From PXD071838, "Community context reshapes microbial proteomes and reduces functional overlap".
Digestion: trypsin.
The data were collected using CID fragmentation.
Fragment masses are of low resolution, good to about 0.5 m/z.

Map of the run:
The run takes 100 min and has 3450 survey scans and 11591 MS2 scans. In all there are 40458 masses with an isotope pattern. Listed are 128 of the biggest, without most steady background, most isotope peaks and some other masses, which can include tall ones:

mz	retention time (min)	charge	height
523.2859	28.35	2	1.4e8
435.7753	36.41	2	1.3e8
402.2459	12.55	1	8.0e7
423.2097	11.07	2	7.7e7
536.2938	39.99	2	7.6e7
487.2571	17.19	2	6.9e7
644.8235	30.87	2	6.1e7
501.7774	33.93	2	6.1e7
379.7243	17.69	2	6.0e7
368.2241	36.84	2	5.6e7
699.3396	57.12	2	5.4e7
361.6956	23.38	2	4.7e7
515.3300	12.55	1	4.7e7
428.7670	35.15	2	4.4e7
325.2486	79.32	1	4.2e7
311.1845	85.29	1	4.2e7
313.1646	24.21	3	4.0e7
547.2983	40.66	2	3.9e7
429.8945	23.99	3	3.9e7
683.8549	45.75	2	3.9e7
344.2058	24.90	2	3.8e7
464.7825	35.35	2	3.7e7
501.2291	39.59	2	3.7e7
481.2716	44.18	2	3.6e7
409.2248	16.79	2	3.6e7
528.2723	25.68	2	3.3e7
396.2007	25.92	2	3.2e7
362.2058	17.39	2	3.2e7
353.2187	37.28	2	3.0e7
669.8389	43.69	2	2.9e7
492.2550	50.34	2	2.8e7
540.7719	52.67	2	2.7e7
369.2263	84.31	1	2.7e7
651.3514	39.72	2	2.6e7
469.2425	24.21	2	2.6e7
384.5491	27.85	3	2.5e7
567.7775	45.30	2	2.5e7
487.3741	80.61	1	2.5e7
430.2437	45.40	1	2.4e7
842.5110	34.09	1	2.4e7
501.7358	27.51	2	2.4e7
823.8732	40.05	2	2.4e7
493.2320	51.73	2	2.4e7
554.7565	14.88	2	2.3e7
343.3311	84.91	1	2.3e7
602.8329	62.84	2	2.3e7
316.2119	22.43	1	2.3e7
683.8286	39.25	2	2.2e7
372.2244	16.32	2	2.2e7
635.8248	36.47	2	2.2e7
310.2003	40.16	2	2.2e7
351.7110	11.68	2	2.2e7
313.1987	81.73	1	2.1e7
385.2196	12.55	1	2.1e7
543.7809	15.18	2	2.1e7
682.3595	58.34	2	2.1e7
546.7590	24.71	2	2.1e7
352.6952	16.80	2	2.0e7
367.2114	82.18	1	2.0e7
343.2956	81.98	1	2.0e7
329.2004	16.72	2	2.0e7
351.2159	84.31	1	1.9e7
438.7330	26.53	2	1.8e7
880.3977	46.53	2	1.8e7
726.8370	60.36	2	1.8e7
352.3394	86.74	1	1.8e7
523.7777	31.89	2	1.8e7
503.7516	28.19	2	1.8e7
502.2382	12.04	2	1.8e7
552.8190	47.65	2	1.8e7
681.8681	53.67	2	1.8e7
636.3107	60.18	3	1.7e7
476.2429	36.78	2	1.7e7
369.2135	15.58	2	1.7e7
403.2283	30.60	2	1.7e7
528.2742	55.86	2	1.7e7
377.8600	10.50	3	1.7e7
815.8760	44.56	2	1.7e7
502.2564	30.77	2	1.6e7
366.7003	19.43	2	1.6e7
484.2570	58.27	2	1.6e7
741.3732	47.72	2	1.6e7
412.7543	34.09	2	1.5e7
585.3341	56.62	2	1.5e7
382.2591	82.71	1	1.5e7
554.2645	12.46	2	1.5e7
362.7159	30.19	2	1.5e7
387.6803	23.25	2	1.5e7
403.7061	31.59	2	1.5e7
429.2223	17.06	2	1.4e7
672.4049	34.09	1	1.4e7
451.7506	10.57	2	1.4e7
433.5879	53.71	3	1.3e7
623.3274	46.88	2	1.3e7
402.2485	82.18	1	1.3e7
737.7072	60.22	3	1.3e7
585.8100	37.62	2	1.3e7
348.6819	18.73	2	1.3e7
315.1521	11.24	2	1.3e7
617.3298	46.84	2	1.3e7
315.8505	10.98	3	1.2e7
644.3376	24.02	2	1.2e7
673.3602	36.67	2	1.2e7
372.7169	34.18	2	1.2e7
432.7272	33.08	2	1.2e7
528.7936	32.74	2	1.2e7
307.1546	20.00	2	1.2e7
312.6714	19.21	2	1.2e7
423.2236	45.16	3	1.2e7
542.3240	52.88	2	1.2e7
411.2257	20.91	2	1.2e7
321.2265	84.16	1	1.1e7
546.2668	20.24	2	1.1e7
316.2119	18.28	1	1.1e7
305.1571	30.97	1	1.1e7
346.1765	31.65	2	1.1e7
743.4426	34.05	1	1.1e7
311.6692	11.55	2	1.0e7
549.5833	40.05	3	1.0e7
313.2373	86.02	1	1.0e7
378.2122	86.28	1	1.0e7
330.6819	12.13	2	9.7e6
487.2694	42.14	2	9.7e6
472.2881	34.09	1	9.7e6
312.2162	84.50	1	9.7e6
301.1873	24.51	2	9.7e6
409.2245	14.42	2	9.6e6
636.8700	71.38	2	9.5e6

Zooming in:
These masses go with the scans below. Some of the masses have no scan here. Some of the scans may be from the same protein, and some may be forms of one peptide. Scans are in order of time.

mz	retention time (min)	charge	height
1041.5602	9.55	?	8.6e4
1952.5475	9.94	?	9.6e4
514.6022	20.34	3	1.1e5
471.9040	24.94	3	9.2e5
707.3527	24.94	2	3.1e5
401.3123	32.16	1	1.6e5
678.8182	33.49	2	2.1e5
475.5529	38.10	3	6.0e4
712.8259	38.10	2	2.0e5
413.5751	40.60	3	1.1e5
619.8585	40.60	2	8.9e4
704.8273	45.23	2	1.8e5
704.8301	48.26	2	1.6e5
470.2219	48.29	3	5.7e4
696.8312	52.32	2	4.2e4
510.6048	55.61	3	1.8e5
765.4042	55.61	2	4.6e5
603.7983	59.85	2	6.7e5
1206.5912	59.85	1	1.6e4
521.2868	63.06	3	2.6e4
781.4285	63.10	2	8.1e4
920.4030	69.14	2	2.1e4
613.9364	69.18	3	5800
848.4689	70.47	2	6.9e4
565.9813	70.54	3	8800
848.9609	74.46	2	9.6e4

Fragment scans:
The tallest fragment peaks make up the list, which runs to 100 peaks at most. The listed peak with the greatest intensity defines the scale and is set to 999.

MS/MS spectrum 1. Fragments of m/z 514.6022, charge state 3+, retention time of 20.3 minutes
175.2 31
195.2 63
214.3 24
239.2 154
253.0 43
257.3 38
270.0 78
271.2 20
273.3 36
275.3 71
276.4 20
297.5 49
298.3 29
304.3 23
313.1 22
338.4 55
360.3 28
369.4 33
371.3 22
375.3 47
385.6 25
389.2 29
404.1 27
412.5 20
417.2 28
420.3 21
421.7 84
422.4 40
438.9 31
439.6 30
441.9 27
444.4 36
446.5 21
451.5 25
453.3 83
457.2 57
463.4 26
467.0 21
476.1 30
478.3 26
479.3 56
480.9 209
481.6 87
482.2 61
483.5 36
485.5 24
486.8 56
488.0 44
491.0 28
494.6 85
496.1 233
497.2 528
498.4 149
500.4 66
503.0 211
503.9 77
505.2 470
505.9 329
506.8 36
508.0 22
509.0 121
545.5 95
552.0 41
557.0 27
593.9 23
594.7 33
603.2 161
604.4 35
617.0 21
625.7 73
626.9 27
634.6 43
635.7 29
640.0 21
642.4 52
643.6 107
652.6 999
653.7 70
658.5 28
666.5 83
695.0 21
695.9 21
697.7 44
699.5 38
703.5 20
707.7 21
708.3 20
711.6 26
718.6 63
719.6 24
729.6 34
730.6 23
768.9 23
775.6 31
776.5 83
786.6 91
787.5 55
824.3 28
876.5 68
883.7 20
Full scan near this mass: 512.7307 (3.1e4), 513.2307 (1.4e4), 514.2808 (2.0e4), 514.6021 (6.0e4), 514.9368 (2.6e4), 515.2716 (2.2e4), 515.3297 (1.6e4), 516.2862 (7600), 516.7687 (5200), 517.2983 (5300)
Peak labels:
| m/z | ion |
|---|---|
| 275.3 | y2 |
| 718.6 | y6 |
| 496.1 | y9(2+) |
| 545.5 | y10(2+) |
| 603.2 | y11(2+) |
| 652.6 | y12(2+) |
| 239.2 | b2 |
| 453.3 | b4 |
| 666.5 | b6 |
| 643.6 | y12-18(2+) |
| 509.0 | precursor-18(3+) |
| 719.6 | y6 isotope |
Best candidate: THVDVNTGNSLEKK [0.99]

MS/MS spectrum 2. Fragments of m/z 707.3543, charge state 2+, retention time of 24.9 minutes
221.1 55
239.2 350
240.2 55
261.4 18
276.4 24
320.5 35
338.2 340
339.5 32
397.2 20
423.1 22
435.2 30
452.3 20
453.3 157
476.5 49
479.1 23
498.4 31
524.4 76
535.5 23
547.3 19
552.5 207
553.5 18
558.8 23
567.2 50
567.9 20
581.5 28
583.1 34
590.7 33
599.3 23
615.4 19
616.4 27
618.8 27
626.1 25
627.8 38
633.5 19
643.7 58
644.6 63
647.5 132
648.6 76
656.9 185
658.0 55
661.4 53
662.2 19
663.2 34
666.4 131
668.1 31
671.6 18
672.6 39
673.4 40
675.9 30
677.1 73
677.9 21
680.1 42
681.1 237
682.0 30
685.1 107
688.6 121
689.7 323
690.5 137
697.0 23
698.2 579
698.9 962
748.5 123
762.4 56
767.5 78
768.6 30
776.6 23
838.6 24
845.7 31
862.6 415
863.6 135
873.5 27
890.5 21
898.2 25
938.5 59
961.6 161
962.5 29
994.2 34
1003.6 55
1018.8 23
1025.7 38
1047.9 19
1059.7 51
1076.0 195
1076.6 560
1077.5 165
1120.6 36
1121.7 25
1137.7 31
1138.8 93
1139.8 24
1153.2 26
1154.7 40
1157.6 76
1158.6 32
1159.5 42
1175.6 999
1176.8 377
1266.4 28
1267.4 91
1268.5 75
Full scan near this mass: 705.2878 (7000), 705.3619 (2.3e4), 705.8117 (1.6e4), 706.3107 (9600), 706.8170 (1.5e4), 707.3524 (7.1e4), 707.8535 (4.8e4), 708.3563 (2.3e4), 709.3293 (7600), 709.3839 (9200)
Compared with scan 1, this peptide measures about 128.09 Da lighter. The peaks in common include scan 1's b2, b4 and b6.
Peak labels:
| m/z | ion |
|---|---|
| 276.4 | y2 |
| 476.5 | y4 |
| 647.5 | y6 |
| 748.5 | y7 |
| 862.6 | y8 |
| 961.6 | y9 |
| 1076.6 | y10 |
| 1175.6 | y11 |
| 656.9 | y12(2+) |
| 239.2 | b2 |
| 338.2 | b3 |
| 453.3 | b4 |
| 552.5 | b5 |
| 666.4 | b6 |
| 767.5 | b7 |
| 938.5 | b9 |
| 1138.8 | b11 |
| 1059.7 | y10-17 |
| 1157.6 | y11-18 |
| 221.1 | b2-18 |
| 435.2 | b4-18 |
| 1120.6 | b11-18 |
| 524.4 | a5 |
| 698.2 | precursor-18(2+) |
| 553.5 | b5 isotope |
| 768.6 | b7 isotope |
| 863.6 | y8 isotope |
| 962.5 | y9 isotope |
| 1077.5 | y10 isotope |
| 1139.8 | b11 isotope |
| 1176.8 | y11 isotope |
Best candidate: THVDVNTGNSLEK [0.99]

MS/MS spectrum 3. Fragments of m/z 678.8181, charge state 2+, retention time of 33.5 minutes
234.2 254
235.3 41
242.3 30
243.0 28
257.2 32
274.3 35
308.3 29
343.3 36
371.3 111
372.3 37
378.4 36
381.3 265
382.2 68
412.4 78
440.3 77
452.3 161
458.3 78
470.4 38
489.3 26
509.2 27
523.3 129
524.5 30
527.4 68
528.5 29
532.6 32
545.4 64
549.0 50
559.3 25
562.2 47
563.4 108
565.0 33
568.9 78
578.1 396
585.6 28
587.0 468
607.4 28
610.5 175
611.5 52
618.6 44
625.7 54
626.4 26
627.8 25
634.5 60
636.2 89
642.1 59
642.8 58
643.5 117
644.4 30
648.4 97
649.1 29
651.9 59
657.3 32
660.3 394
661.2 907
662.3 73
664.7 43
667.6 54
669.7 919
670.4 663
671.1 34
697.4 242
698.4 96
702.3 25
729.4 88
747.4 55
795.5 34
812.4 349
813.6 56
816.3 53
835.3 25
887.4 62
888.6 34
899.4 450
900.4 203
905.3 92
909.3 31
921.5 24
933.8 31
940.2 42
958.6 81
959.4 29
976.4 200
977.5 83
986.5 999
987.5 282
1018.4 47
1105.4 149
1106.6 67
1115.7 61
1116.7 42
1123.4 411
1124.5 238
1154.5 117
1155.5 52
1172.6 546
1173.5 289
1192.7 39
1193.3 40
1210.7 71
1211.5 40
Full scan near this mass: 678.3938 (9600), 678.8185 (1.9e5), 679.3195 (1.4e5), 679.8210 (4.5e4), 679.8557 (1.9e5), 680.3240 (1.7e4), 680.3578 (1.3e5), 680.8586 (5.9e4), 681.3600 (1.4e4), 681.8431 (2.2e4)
Peak labels:
| m/z | ion |
|---|---|
| 234.2 | y2 |
| 381.3 | y3 |
| 452.3 | y4 |
| 523.3 | y5 |
| 610.5 | y6 |
| 697.4 | y7 |
| 812.4 | y8 |
| 899.4 | y9 |
| 986.5 | y10 |
| 1172.6 | y12 |
| 587.0 | y12(2+) |
| 643.5 | y13(2+) |
| 242.3 | b3 |
| 371.3 | b4 |
| 458.3 | b5 |
| 545.4 | b6 |
| 660.3 | b7 |
| 747.4 | b8 |
| 905.3 | b10 |
| 976.4 | b11 |
| 1123.4 | b12 |
| 1210.7 | b13 |
| 1154.5 | y12-18 |
| 440.3 | b5-18 |
| 527.4 | b6-18 |
| 729.4 | b8-18 |
| 816.3 | b9-18 |
| 887.4 | b10-18 |
| 343.3 | a4 |
| 669.7 | precursor-18(2+) |
| 372.3 | b4 isotope |
| 382.2 | y3 isotope |
| 528.5 | b6-18 isotope |
| 611.5 | y6 isotope |
| 698.4 | y7 isotope |
| 900.4 | y9 isotope |
| 977.5 | b11 isotope |
| 987.5 | y10 isotope |
| 1124.5 | b12 isotope |
| 1173.5 | y12 isotope |
| 1211.5 | b13 isotope |
Best candidate: ALGQ[Deamidated]SSDSSAAFSK [0.98]

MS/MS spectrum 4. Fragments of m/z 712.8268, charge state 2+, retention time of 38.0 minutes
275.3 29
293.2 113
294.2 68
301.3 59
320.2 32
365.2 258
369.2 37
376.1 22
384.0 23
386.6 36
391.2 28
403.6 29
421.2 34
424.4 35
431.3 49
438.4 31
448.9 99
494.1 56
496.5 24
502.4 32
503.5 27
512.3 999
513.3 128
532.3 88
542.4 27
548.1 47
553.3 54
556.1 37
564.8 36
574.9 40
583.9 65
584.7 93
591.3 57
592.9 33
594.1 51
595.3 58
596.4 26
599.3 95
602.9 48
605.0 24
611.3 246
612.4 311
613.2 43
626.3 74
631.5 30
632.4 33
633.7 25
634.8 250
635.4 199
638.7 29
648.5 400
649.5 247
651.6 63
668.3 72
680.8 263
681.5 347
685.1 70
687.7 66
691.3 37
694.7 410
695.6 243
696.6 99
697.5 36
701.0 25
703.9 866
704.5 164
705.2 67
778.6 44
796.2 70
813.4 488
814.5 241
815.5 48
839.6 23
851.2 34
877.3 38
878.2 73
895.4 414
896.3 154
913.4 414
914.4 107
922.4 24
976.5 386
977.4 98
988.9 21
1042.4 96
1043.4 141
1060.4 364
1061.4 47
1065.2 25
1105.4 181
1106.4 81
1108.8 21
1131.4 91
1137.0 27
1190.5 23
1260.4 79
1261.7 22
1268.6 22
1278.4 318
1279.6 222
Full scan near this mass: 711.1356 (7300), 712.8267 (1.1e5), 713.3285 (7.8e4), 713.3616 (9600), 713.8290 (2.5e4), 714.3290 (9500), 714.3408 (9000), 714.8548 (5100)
Peak labels:
| m/z | ion |
|---|---|
| 365.2 | y3 |
| 512.3 | y4 |
| 611.3 | y5 |
| 813.4 | y7 |
| 976.5 | y8 |
| 1105.4 | y9 |
| 1268.6 | y10 |
| 634.8 | y10(2+) |
| 320.2 | b3 |
| 612.4 | b5 |
| 913.4 | b8 |
| 1060.4 | b9 |
| 1131.4 | b10 |
| 1278.4 | b11 |
| 431.3 | b4-18 |
| 895.4 | b8-18 |
| 1042.4 | b9-18 |
| 421.2 | a4 |
| 703.9 | precursor-18(2+) |
| 513.3 | y4 isotope |
| 896.3 | b8-18 isotope |
| 914.4 | b8 isotope |
| 977.4 | y8 isotope |
| 1061.4 | b9 isotope |
| 1106.4 | y9 isotope |
| 1279.6 | b11 isotope |
Best candidate: GVYEYTTVM[Oxidation]AM[Oxidation]K [0.99]

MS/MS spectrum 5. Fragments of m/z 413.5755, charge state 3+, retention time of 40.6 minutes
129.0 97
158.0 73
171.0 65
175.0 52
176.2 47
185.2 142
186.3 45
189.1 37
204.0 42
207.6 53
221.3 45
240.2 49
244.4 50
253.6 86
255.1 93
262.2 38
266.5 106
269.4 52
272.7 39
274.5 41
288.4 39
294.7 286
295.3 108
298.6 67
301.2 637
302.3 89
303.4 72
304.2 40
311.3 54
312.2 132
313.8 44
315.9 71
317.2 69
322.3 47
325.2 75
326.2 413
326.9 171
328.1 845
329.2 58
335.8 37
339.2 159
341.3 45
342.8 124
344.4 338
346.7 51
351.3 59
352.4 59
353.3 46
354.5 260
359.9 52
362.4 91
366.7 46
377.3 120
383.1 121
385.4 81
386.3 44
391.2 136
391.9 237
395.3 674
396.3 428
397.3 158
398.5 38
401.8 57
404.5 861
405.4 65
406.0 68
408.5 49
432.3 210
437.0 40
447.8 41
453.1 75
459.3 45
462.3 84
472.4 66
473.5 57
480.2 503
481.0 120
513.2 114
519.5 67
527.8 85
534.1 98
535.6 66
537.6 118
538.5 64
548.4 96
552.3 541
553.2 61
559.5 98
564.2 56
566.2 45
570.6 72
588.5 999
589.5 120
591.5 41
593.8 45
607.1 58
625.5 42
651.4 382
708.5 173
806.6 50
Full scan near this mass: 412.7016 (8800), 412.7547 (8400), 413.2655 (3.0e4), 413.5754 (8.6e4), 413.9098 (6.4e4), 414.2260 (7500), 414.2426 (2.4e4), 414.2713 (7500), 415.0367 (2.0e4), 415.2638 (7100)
Peak labels:
| m/z | ion |
|---|---|
| 432.3 | y4 |
| 266.5 | y5(2+) |
| 588.5 | y6 |
| 294.7 | y6(2+) |
| 344.4 | y7(2+) |
| 352.4 | b3 |
| 552.3 | b5 |
| 651.4 | b6 |
| 326.2 | b6(2+) |
| 708.5 | b7 |
| 404.5 | b8(2+) |
| 395.3 | b8-18(2+) |
| 553.2 | b5 isotope |
| 589.5 | y6 isotope |
Best candidate: DHVTVVGVATIK [0.98]

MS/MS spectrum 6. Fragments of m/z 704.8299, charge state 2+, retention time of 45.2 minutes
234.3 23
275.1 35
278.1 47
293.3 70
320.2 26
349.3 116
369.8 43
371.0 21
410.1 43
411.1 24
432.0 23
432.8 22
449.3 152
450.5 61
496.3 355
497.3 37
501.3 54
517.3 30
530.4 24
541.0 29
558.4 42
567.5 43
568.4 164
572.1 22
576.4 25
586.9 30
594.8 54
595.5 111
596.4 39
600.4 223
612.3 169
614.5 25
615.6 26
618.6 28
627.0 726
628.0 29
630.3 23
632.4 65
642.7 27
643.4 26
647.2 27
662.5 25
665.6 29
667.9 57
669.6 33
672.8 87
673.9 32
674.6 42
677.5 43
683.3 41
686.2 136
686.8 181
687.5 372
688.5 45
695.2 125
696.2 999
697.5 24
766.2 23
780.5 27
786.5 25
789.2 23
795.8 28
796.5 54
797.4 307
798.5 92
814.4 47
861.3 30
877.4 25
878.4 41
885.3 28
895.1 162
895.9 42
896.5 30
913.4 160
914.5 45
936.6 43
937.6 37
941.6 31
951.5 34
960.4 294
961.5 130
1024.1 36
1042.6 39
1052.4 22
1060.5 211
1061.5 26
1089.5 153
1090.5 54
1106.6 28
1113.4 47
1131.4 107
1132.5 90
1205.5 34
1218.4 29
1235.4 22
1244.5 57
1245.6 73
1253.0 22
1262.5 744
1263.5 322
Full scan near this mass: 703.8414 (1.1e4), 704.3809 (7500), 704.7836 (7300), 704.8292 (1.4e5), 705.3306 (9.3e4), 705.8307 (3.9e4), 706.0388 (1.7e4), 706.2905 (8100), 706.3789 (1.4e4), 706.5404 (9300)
Against scan 4, the neutral mass is about 15.99 Da lighter. Shared peaks include that scan's b3, b5, b8, b9 and b10. Shifted by that mass: that scan's b11 to 1262.5, y3 to 349.3, y4 to 496.3, y5 to 595.5, y7 to 797.4.
Peak labels:
| m/z | ion |
|---|---|
| 278.1 | y2 |
| 349.3 | y3 |
| 496.3 | y4 |
| 595.5 | y5 |
| 797.4 | y7 |
| 960.4 | y8 |
| 1089.5 | y9 |
| 627.0 | y10(2+) |
| 320.2 | b3 |
| 449.3 | b4 |
| 612.3 | b5 |
| 814.4 | b7 |
| 913.4 | b8 |
| 1060.5 | b9 |
| 1131.4 | b10 |
| 1262.5 | b11 |
| 1042.6 | b9-18 |
| 1113.4 | b10-18 |
| 1244.5 | b11-18 |
| 450.5 | b4 isotope |
| 497.3 | y4 isotope |
| 596.4 | y5 isotope |
| 798.5 | y7 isotope |
| 914.5 | b8 isotope |
| 961.5 | y8 isotope |
| 1061.5 | b9 isotope |
| 1090.5 | y9 isotope |
| 1132.5 | b10 isotope |
| 1263.5 | b11 isotope |
Best candidate: GVYEYTTVM[Oxidation]AMK [0.99]

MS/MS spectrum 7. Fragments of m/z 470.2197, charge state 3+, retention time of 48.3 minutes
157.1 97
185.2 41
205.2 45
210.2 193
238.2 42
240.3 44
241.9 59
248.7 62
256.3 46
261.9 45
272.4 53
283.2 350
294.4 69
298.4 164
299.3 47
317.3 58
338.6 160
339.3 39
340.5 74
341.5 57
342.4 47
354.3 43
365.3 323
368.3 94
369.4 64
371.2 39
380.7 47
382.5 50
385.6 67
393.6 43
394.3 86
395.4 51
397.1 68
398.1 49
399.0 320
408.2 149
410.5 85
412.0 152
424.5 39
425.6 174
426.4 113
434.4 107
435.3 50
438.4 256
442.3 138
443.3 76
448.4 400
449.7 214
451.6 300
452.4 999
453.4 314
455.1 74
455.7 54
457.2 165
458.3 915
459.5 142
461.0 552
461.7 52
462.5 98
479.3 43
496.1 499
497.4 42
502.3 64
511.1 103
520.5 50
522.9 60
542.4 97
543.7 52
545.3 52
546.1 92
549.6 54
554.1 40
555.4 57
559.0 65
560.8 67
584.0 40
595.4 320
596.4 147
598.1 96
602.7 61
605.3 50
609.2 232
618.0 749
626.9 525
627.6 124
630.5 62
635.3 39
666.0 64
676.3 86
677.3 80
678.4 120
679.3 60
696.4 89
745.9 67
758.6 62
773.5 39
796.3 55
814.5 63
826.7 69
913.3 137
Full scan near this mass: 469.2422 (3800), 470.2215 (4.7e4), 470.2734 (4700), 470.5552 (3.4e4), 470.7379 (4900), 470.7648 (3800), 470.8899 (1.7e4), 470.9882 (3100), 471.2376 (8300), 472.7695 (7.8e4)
The same neutral mass as scan 6, at another charge, but 3 min later. A modification may sit on another residue here, which would move the fragments between the two sites. Shared peaks include scan 6's b7, b8, y4, y5 and y10(2+).
Peak labels:
| m/z | ion |
|---|---|
| 365.3 | y3 |
| 496.1 | y4 |
| 595.4 | y5 |
| 298.4 | y5(2+) |
| 696.4 | y6 |
| 626.9 | y10(2+) |
| 676.3 | y11(2+) |
| 157.1 | b2 |
| 814.5 | b7 |
| 913.3 | b8 |
| 457.2 | b8(2+) |
| 448.4 | b8-18(2+) |
| 399.0 | b7-18(2+) or y7(2+) |
| 596.4 | y5 isotope |
Best candidate: GVYEYTTVMAM[Oxidation]K [0.98]

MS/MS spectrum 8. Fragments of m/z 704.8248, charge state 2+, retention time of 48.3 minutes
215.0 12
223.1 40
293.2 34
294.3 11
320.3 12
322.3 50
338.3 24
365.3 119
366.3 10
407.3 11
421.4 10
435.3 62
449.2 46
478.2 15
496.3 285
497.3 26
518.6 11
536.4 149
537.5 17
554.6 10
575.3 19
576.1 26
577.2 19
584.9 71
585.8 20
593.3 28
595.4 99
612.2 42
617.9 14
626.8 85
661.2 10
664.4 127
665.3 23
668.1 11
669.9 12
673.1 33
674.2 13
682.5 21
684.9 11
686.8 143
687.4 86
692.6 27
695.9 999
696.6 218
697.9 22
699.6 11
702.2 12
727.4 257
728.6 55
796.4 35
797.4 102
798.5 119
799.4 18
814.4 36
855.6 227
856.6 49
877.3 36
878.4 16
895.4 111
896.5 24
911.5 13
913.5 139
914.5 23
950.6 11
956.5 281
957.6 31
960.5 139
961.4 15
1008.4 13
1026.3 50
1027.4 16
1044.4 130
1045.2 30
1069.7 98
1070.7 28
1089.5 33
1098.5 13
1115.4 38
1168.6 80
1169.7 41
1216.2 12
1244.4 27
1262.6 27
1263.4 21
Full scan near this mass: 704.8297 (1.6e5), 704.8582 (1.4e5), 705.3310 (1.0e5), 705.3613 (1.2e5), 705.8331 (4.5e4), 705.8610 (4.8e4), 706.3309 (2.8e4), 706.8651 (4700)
The same neutral mass as scan 7, at another charge and at about the same time. Shared peaks include scan 7's b7, b8, y3, y4, y5 and y10(2+).
Peak labels:
| m/z | ion |
|---|---|
| 365.3 | y3 |
| 496.3 | y4 |
| 595.4 | y5 |
| 797.4 | y7 |
| 960.5 | y8 |
| 1089.5 | y9 |
| 626.8 | y10(2+) |
| 449.2 | b4 |
| 612.2 | b5 |
| 814.4 | b7 |
| 913.5 | b8 |
| 1044.4 | b9 |
| 1115.4 | b10 |
| 1262.6 | b11 |
| 536.4 | y9-18(2+) |
| 796.4 | b7-18 |
| 895.4 | b8-18 |
| 695.9 | precursor-18(2+) |
| 366.3 | y3 isotope |
| 497.3 | y4 isotope |
| 896.5 | b8-18 isotope |
| 914.5 | b8 isotope |
| 961.4 | y8 isotope |
| 1045.2 | b9 isotope |
| 1263.4 | b11 isotope |
Best candidate: GVYEYTTVMAM[Oxidation]K [0.90]

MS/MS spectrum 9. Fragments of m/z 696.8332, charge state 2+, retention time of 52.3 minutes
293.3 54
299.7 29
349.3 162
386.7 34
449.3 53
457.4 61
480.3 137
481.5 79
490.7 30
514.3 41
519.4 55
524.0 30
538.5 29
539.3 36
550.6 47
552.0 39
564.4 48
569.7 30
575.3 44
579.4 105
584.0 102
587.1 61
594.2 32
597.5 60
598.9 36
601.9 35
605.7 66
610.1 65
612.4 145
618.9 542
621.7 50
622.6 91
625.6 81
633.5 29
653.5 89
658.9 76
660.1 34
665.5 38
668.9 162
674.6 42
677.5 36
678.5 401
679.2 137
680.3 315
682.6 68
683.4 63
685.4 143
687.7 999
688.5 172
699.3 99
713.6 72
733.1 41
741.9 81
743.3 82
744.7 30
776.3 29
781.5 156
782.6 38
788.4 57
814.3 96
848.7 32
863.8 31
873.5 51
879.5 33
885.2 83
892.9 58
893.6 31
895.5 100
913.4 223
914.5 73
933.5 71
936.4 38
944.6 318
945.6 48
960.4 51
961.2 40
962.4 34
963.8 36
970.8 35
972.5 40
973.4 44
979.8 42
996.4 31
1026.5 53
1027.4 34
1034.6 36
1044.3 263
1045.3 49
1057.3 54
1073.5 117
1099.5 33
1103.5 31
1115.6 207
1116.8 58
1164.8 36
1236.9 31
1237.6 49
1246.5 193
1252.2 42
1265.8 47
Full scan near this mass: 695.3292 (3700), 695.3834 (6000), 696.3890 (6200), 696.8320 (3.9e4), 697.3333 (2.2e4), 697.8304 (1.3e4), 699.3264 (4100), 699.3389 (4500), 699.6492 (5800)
Against scan 8, this peptide measures about 15.98 Da lighter. Recurring here: that scan's b4, b5, b7, b8, b9 and b10. Shifted by that mass: scan 8's b11 to 1246.5, y3 to 349.3, y4 to 480.3, y5 to 579.4, y7 to 781.5.
Peak labels:
| m/z | ion |
|---|---|
| 349.3 | y3 |
| 480.3 | y4 |
| 579.4 | y5 |
| 680.3 | y6 |
| 781.5 | y7 |
| 944.6 | y8 |
| 1073.5 | y9 |
| 618.9 | y10(2+) |
| 449.3 | b4 |
| 612.4 | b5 |
| 814.3 | b7 |
| 913.4 | b8 |
| 1044.3 | b9 |
| 1115.6 | b10 |
| 1246.5 | b11 |
| 594.2 | b5-18 |
| 895.5 | b8-18 |
| 1026.5 | b9-18 |
| 685.4 | a6 |
| 687.7 | precursor-18(2+) |
| 782.6 | y7 isotope |
| 914.5 | b8 isotope |
| 945.6 | y8 isotope |
| 1027.4 | b9-18 isotope |
| 1045.3 | b9 isotope |
Best candidate: GVYEYTTVMAMK [0.99]

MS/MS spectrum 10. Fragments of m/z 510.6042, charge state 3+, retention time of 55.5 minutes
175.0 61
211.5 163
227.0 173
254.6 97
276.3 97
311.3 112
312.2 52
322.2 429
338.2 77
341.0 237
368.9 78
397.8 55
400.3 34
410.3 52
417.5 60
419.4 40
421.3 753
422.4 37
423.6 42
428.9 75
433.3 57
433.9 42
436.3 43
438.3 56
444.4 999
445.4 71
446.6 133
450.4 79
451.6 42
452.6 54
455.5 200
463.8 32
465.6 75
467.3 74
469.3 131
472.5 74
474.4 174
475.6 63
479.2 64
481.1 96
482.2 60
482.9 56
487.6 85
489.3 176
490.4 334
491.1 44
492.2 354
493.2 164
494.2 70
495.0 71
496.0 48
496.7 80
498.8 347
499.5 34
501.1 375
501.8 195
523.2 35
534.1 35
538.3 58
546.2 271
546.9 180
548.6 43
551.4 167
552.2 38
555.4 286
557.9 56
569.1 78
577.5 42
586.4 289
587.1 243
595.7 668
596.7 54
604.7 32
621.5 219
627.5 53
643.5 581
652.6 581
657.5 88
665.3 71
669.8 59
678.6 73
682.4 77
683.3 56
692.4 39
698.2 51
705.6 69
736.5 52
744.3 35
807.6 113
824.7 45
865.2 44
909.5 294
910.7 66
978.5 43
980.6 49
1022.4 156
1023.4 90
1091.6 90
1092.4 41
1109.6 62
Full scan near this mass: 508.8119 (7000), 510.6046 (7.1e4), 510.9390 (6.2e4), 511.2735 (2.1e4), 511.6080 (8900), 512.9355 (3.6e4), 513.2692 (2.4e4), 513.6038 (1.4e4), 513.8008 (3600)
Peak labels:
| m/z | ion |
|---|---|
| 322.2 | y2 |
| 421.3 | y3 |
| 254.6 | y4(2+) |
| 311.3 | y5(2+) |
| 736.5 | y6 |
| 433.3 | y7(2+) |
| 490.4 | y8(2+) |
| 546.9 | y9(2+) |
| 595.7 | y10(2+) |
| 652.6 | y11(2+) |
| 438.3 | b4 |
| 551.4 | b5 |
| 276.3 | b5(2+) |
| 665.3 | b6 |
| 397.8 | b7(2+) |
| 909.5 | b8 |
| 455.5 | b8(2+) |
| 1109.6 | b10 |
| 555.4 | b10(2+) |
| 586.4 | y10-18(2+) |
| 643.5 | y11-18(2+) |
| 1091.6 | b10-18 |
| 422.4 | y3 isotope |
| 552.2 | b5 isotope |
| 1092.4 | b10-18 isotope |
Best candidate: ILNPINEDLSVM[Oxidation]R [0.99]

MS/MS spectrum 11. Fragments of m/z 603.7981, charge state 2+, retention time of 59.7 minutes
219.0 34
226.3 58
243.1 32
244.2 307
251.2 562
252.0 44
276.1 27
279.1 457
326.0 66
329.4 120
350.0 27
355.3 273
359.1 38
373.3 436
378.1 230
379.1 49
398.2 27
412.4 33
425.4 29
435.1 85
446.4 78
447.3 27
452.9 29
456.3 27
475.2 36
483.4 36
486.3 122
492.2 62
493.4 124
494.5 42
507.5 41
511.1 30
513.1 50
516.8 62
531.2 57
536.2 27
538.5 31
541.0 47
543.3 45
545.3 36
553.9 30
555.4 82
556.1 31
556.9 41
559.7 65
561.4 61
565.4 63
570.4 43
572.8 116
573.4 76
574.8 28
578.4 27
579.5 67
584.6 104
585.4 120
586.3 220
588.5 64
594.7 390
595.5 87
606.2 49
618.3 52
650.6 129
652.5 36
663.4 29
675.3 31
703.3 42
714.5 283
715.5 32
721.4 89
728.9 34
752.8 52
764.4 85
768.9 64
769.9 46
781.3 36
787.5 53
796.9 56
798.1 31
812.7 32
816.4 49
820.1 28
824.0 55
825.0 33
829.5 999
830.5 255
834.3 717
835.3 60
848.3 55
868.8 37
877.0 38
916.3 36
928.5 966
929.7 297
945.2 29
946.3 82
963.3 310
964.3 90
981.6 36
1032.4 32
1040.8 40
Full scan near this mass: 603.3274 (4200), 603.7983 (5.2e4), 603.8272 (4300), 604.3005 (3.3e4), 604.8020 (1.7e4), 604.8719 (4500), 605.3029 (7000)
Peak labels:
| m/z | ion |
|---|---|
| 244.2 | y2 |
| 373.3 | y3 |
| 486.3 | y4 |
| 714.5 | y6 |
| 829.5 | y7 |
| 928.5 | y8 |
| 279.1 | b2 |
| 378.1 | b3 |
| 493.4 | b4 |
| 606.2 | b5 |
| 721.4 | b6 |
| 834.3 | b7 |
| 963.3 | b8 |
| 355.3 | y3-18 |
| 475.2 | b4-18 |
| 703.3 | b6-18 |
| 816.4 | b7-18 |
| 251.2 | a2 |
| 594.7 | precursor-18(2+) |
| 379.1 | b3 isotope |
| 494.5 | b4 isotope |
| 715.5 | y6 isotope |
| 830.5 | y7 isotope |
| 835.3 | b7 isotope |
| 929.7 | y8 isotope |
| 964.3 | b8 isotope |
Best candidate: DYVDIDIEPK [0.99]

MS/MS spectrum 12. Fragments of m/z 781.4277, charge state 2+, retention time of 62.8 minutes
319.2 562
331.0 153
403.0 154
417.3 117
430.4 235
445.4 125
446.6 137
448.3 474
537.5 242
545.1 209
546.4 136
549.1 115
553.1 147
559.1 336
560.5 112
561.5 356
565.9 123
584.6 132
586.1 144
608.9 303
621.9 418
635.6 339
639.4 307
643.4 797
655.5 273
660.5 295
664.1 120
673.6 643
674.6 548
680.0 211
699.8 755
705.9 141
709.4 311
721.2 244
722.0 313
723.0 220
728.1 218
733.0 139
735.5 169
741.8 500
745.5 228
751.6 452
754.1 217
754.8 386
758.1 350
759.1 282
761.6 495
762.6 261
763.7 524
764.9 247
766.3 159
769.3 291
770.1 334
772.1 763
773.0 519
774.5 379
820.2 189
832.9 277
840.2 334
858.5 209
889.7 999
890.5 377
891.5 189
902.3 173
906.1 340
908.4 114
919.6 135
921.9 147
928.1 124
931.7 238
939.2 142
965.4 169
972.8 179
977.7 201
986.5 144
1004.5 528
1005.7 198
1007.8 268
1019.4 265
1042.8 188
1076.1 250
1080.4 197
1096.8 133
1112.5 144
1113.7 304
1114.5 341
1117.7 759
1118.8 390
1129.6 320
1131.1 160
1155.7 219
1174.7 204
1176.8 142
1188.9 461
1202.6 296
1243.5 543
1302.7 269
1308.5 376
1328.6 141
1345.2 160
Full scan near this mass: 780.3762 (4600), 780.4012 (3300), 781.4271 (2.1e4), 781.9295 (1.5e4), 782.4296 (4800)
Peak labels:
| m/z | ion |
|---|---|
| 319.2 | y3 |
| 448.3 | y4 |
| 561.5 | y5 |
| 660.5 | y6 |
| 761.6 | y7 |
| 889.7 | y9 |
| 1004.5 | y10 |
| 1117.7 | y11 |
| 1188.9 | y12 |
| 445.4 | b4 |
| 673.6 | b6 |
| 655.5 | b6-18 |
| 1096.8 | b11-18 |
| 762.6 | y7 isotope |
| 890.5 | y9 isotope |
| 1005.7 | y10 isotope |
| 1118.8 | y11 isotope |
Best candidate: YPLALDGATVIETAK [0.99]

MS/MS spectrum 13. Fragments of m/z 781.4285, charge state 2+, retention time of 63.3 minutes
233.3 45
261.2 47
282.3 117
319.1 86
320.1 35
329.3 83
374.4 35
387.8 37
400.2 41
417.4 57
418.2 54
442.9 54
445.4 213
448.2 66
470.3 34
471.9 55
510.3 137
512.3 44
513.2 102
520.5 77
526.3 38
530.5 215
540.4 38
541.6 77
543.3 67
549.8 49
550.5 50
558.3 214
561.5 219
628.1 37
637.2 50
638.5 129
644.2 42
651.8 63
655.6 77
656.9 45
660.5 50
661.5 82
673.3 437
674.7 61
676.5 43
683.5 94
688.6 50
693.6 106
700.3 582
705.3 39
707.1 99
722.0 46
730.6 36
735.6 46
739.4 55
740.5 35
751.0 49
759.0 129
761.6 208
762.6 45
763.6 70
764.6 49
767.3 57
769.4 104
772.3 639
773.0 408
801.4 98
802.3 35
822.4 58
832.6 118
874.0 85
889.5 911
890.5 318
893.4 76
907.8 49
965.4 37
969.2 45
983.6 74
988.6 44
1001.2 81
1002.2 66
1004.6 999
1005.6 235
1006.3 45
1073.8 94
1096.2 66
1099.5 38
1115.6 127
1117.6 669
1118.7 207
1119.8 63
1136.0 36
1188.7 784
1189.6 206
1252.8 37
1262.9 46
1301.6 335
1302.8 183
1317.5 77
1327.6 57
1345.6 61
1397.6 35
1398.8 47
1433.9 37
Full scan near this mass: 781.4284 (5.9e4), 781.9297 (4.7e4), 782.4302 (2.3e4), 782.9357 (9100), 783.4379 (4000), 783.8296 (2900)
The same precursor as scan 12. Recurring here: scan 12's y4, y5, y6, y7, y9, y10, y11 and y12.
Peak labels:
| m/z | ion |
|---|---|
| 319.1 | y3 |
| 448.2 | y4 |
| 561.5 | y5 |
| 660.5 | y6 |
| 761.6 | y7 |
| 832.6 | y8 |
| 889.5 | y9 |
| 1004.6 | y10 |
| 1117.6 | y11 |
| 1188.7 | y12 |
| 1301.6 | y13 |
| 1398.8 | y14 |
| 700.3 | y14(2+) |
| 261.2 | b2 |
| 374.4 | b3 |
| 558.3 | b5 |
| 673.3 | b6 |
| 730.6 | b7 |
| 801.4 | b8 |
| 543.3 | y5-18 |
| 1099.5 | y11-18 |
| 540.4 | b5-18 |
| 983.6 | b10-18 |
| 233.3 | a2 |
| 530.5 | a5 |
| 445.4 | b4 or y9(2+) |
| 772.3 | precursor-18(2+) |
| 762.6 | y7 isotope |
| 802.3 | b8 isotope |
| 890.5 | y9 isotope |
| 1005.6 | y10 isotope |
| 1118.7 | y11 isotope |
| 1189.6 | y12 isotope |
| 1302.8 | y13 isotope |
Best candidate: YPLALDGATVIETAK [0.99]

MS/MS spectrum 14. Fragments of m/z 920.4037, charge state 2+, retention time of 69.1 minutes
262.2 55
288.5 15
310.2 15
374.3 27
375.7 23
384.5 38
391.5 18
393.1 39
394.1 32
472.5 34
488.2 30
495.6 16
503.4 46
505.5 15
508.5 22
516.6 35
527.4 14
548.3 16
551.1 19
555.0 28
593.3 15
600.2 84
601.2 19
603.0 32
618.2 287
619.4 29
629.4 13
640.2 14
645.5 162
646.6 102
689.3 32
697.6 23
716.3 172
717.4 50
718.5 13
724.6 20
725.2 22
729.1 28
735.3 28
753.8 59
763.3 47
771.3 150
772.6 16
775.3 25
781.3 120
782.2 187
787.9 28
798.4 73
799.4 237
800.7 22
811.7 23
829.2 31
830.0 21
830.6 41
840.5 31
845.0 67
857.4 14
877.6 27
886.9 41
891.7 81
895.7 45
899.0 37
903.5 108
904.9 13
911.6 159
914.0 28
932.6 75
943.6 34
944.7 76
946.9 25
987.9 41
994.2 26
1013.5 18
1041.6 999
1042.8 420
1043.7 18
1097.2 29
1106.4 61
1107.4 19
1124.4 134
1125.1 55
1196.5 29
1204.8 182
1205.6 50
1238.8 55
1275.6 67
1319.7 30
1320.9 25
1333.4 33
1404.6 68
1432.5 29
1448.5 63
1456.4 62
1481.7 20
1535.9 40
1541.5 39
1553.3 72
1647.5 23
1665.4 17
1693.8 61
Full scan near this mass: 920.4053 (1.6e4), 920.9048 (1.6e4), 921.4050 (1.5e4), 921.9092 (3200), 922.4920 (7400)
Peak labels:
| m/z | ion |
|---|---|
| 645.5 | y5 |
| 716.3 | y6 |
| 944.7 | y8 |
| 1041.6 | y9 |
| 1204.8 | y10 |
| 603.0 | y10(2+) |
| 1319.7 | y11 |
| 798.4 | y13(2+) |
| 799.4 | b6 |
| 1124.4 | b9 |
| 1693.8 | y14-17 |
| 374.3 | b3-18 |
| 503.4 | b4-18 |
| 618.2 | b5-18 |
| 781.3 | b6-18 |
| 782.2 | b6-17 |
| 1106.4 | b9-18 |
| 771.3 | a6 |
| 911.6 | precursor-18(2+) |
| 717.4 | y6 isotope |
| 1107.4 | b9-18 isotope |
| 1205.6 | y10 isotope |
| 1320.9 | y11 isotope |
Best candidate: EDM[Oxidation]EDYPDIAEEVIR [0.99]

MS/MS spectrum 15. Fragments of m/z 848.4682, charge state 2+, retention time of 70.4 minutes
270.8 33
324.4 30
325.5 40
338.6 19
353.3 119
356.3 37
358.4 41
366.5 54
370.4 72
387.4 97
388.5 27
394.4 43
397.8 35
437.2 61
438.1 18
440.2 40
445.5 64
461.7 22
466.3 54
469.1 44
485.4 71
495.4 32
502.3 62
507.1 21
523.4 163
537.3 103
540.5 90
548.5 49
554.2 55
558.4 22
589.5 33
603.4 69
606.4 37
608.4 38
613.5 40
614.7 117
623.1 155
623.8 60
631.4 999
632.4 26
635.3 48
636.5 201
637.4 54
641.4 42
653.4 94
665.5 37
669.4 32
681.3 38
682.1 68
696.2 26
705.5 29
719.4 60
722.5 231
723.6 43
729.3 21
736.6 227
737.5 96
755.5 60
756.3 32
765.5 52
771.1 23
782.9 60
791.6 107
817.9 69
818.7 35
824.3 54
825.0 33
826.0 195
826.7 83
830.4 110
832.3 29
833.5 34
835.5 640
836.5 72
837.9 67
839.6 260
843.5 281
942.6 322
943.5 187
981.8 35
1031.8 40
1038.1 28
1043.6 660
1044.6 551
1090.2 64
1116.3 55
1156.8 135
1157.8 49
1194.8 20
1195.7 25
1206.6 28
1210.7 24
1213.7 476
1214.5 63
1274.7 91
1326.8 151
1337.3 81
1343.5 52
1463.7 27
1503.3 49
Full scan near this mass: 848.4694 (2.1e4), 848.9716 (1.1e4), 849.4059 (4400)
Peak labels:
| m/z | ion |
|---|---|
| 387.4 | y3 |
| 502.3 | y4 |
| 631.4 | y5 |
| 843.5 | y7 |
| 942.6 | y8 |
| 1043.6 | y9 |
| 1156.8 | y10 |
| 1213.7 | y11 |
| 1326.8 | y12 |
| 540.5 | b6 |
| 653.4 | b7 |
| 1194.8 | b12 |
| 485.4 | y4-17 |
| 1195.7 | y11-18 |
| 353.3 | b4-17 |
| 466.3 | b5-17 |
| 523.4 | b6-17 |
| 636.5 | b7-17 |
| 736.6 | b8-18 |
| 835.5 | b9-18 |
| 839.6 | precursor-18(2+) |
| 388.5 | y3 isotope |
| 632.4 | y5 isotope |
| 637.4 | b7-17 isotope |
| 943.5 | y8 isotope |
| 1044.6 | y9 isotope |
| 1157.8 | y10 isotope |
| 1214.5 | y11 isotope |
Best candidate: VNGVLGITVPDEDIVR [0.99]

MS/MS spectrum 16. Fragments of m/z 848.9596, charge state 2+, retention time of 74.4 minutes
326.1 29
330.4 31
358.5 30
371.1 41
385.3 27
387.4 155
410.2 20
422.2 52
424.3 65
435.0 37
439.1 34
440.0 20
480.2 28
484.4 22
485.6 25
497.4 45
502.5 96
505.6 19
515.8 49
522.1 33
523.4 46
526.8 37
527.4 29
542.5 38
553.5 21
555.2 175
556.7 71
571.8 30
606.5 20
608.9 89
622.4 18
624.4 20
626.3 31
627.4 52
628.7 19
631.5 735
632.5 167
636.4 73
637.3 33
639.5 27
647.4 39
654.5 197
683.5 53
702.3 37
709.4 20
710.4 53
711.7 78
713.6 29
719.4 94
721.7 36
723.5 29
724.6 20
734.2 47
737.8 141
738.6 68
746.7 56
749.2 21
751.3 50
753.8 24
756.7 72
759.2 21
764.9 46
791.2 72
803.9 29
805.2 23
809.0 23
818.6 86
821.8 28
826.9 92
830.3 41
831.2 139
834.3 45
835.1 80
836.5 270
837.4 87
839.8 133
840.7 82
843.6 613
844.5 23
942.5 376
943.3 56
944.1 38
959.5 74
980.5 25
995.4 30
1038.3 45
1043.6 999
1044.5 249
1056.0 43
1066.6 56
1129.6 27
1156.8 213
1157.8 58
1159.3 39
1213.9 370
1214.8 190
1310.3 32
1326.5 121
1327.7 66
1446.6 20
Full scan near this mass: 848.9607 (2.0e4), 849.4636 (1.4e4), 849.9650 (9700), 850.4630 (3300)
Compared with scan 15, the neutral mass is about 0.98 Da heavier. Recurring here: that scan's y3, y4, y5, y7, y8, y9, y10 and y11.
Peak labels:
| m/z | ion |
|---|---|
| 387.4 | y3 |
| 502.5 | y4 |
| 631.5 | y5 |
| 746.7 | y6 |
| 843.6 | y7 |
| 942.5 | y8 |
| 1043.6 | y9 |
| 1156.8 | y10 |
| 1213.9 | y11 |
| 654.5 | b7 |
| 1066.6 | b11 |
| 523.4 | b6-18 |
| 636.4 | b7-18 |
| 836.5 | b9-18 |
| 839.8 | precursor-18(2+) |
| 632.5 | y5 isotope |
| 837.4 | b9-18 isotope |
| 844.5 | y7 isotope |
| 1044.5 | y9 isotope |
| 1157.8 | y10 isotope |
| 1214.8 | y11 isotope |
Best candidate: VN[Deamidated]GVLGITVPDEDIVR [0.95]

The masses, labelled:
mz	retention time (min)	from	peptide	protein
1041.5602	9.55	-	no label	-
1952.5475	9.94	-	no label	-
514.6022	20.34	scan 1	THVDVNTGNSLEKK	pheT
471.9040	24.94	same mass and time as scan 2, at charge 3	THVDVNTGNSLEK	pheT
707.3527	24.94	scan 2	THVDVNTGNSLEK	pheT
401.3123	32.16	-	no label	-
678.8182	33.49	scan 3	ALGQ[Deamidated]SSDSSAAFSK	pheT
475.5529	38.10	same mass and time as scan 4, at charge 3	GVYEYTTVM[Oxidation]AM[Oxidation]K	pheT
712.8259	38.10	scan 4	GVYEYTTVM[Oxidation]AM[Oxidation]K	pheT
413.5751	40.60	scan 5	DHVTVVGVATIK	pheT
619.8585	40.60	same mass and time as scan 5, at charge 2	DHVTVVGVATIK	pheT
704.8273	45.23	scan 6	GVYEYTTVM[Oxidation]AMK	pheT
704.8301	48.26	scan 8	GVYEYTTVMAM[Oxidation]K	pheT
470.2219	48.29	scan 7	GVYEYTTVMAM[Oxidation]K	pheT
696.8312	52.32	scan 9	GVYEYTTVMAMK	pheT
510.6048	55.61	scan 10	ILNPINEDLSVM[Oxidation]R	pheT
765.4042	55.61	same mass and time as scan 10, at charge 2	ILNPINEDLSVM[Oxidation]R	pheT
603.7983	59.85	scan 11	DYVDIDIEPK	pheT
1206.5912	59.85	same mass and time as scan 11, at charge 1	DYVDIDIEPK	pheT
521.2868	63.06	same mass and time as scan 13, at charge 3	YPLALDGATVIETAK	pheT
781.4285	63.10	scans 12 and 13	YPLALDGATVIETAK	pheT
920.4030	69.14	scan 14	EDM[Oxidation]EDYPDIAEEVIR	pheT
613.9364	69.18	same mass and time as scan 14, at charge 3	EDM[Oxidation]EDYPDIAEEVIR	pheT
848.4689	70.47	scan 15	VNGVLGITVPDEDIVR	pheT
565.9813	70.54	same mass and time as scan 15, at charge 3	VNGVLGITVPDEDIVR	pheT
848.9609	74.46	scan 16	VN[Deamidated]GVLGITVPDEDIVR	pheT

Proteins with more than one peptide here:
- Scans 1, 2, 3, 4, 5, 6, 7, 8, 9, 10, 11, 12, 13, 14, 15 and 16: 10 peptides of Phenylalanine--tRNA ligase beta subunit (pheT, A0A1M5ZK44, Butyrivibrio fibrisolvens). These scans cover residues 10-19, 89-115, 365-390, 407-420, 429-444, 469-483 and 555-567 of its 806 residues.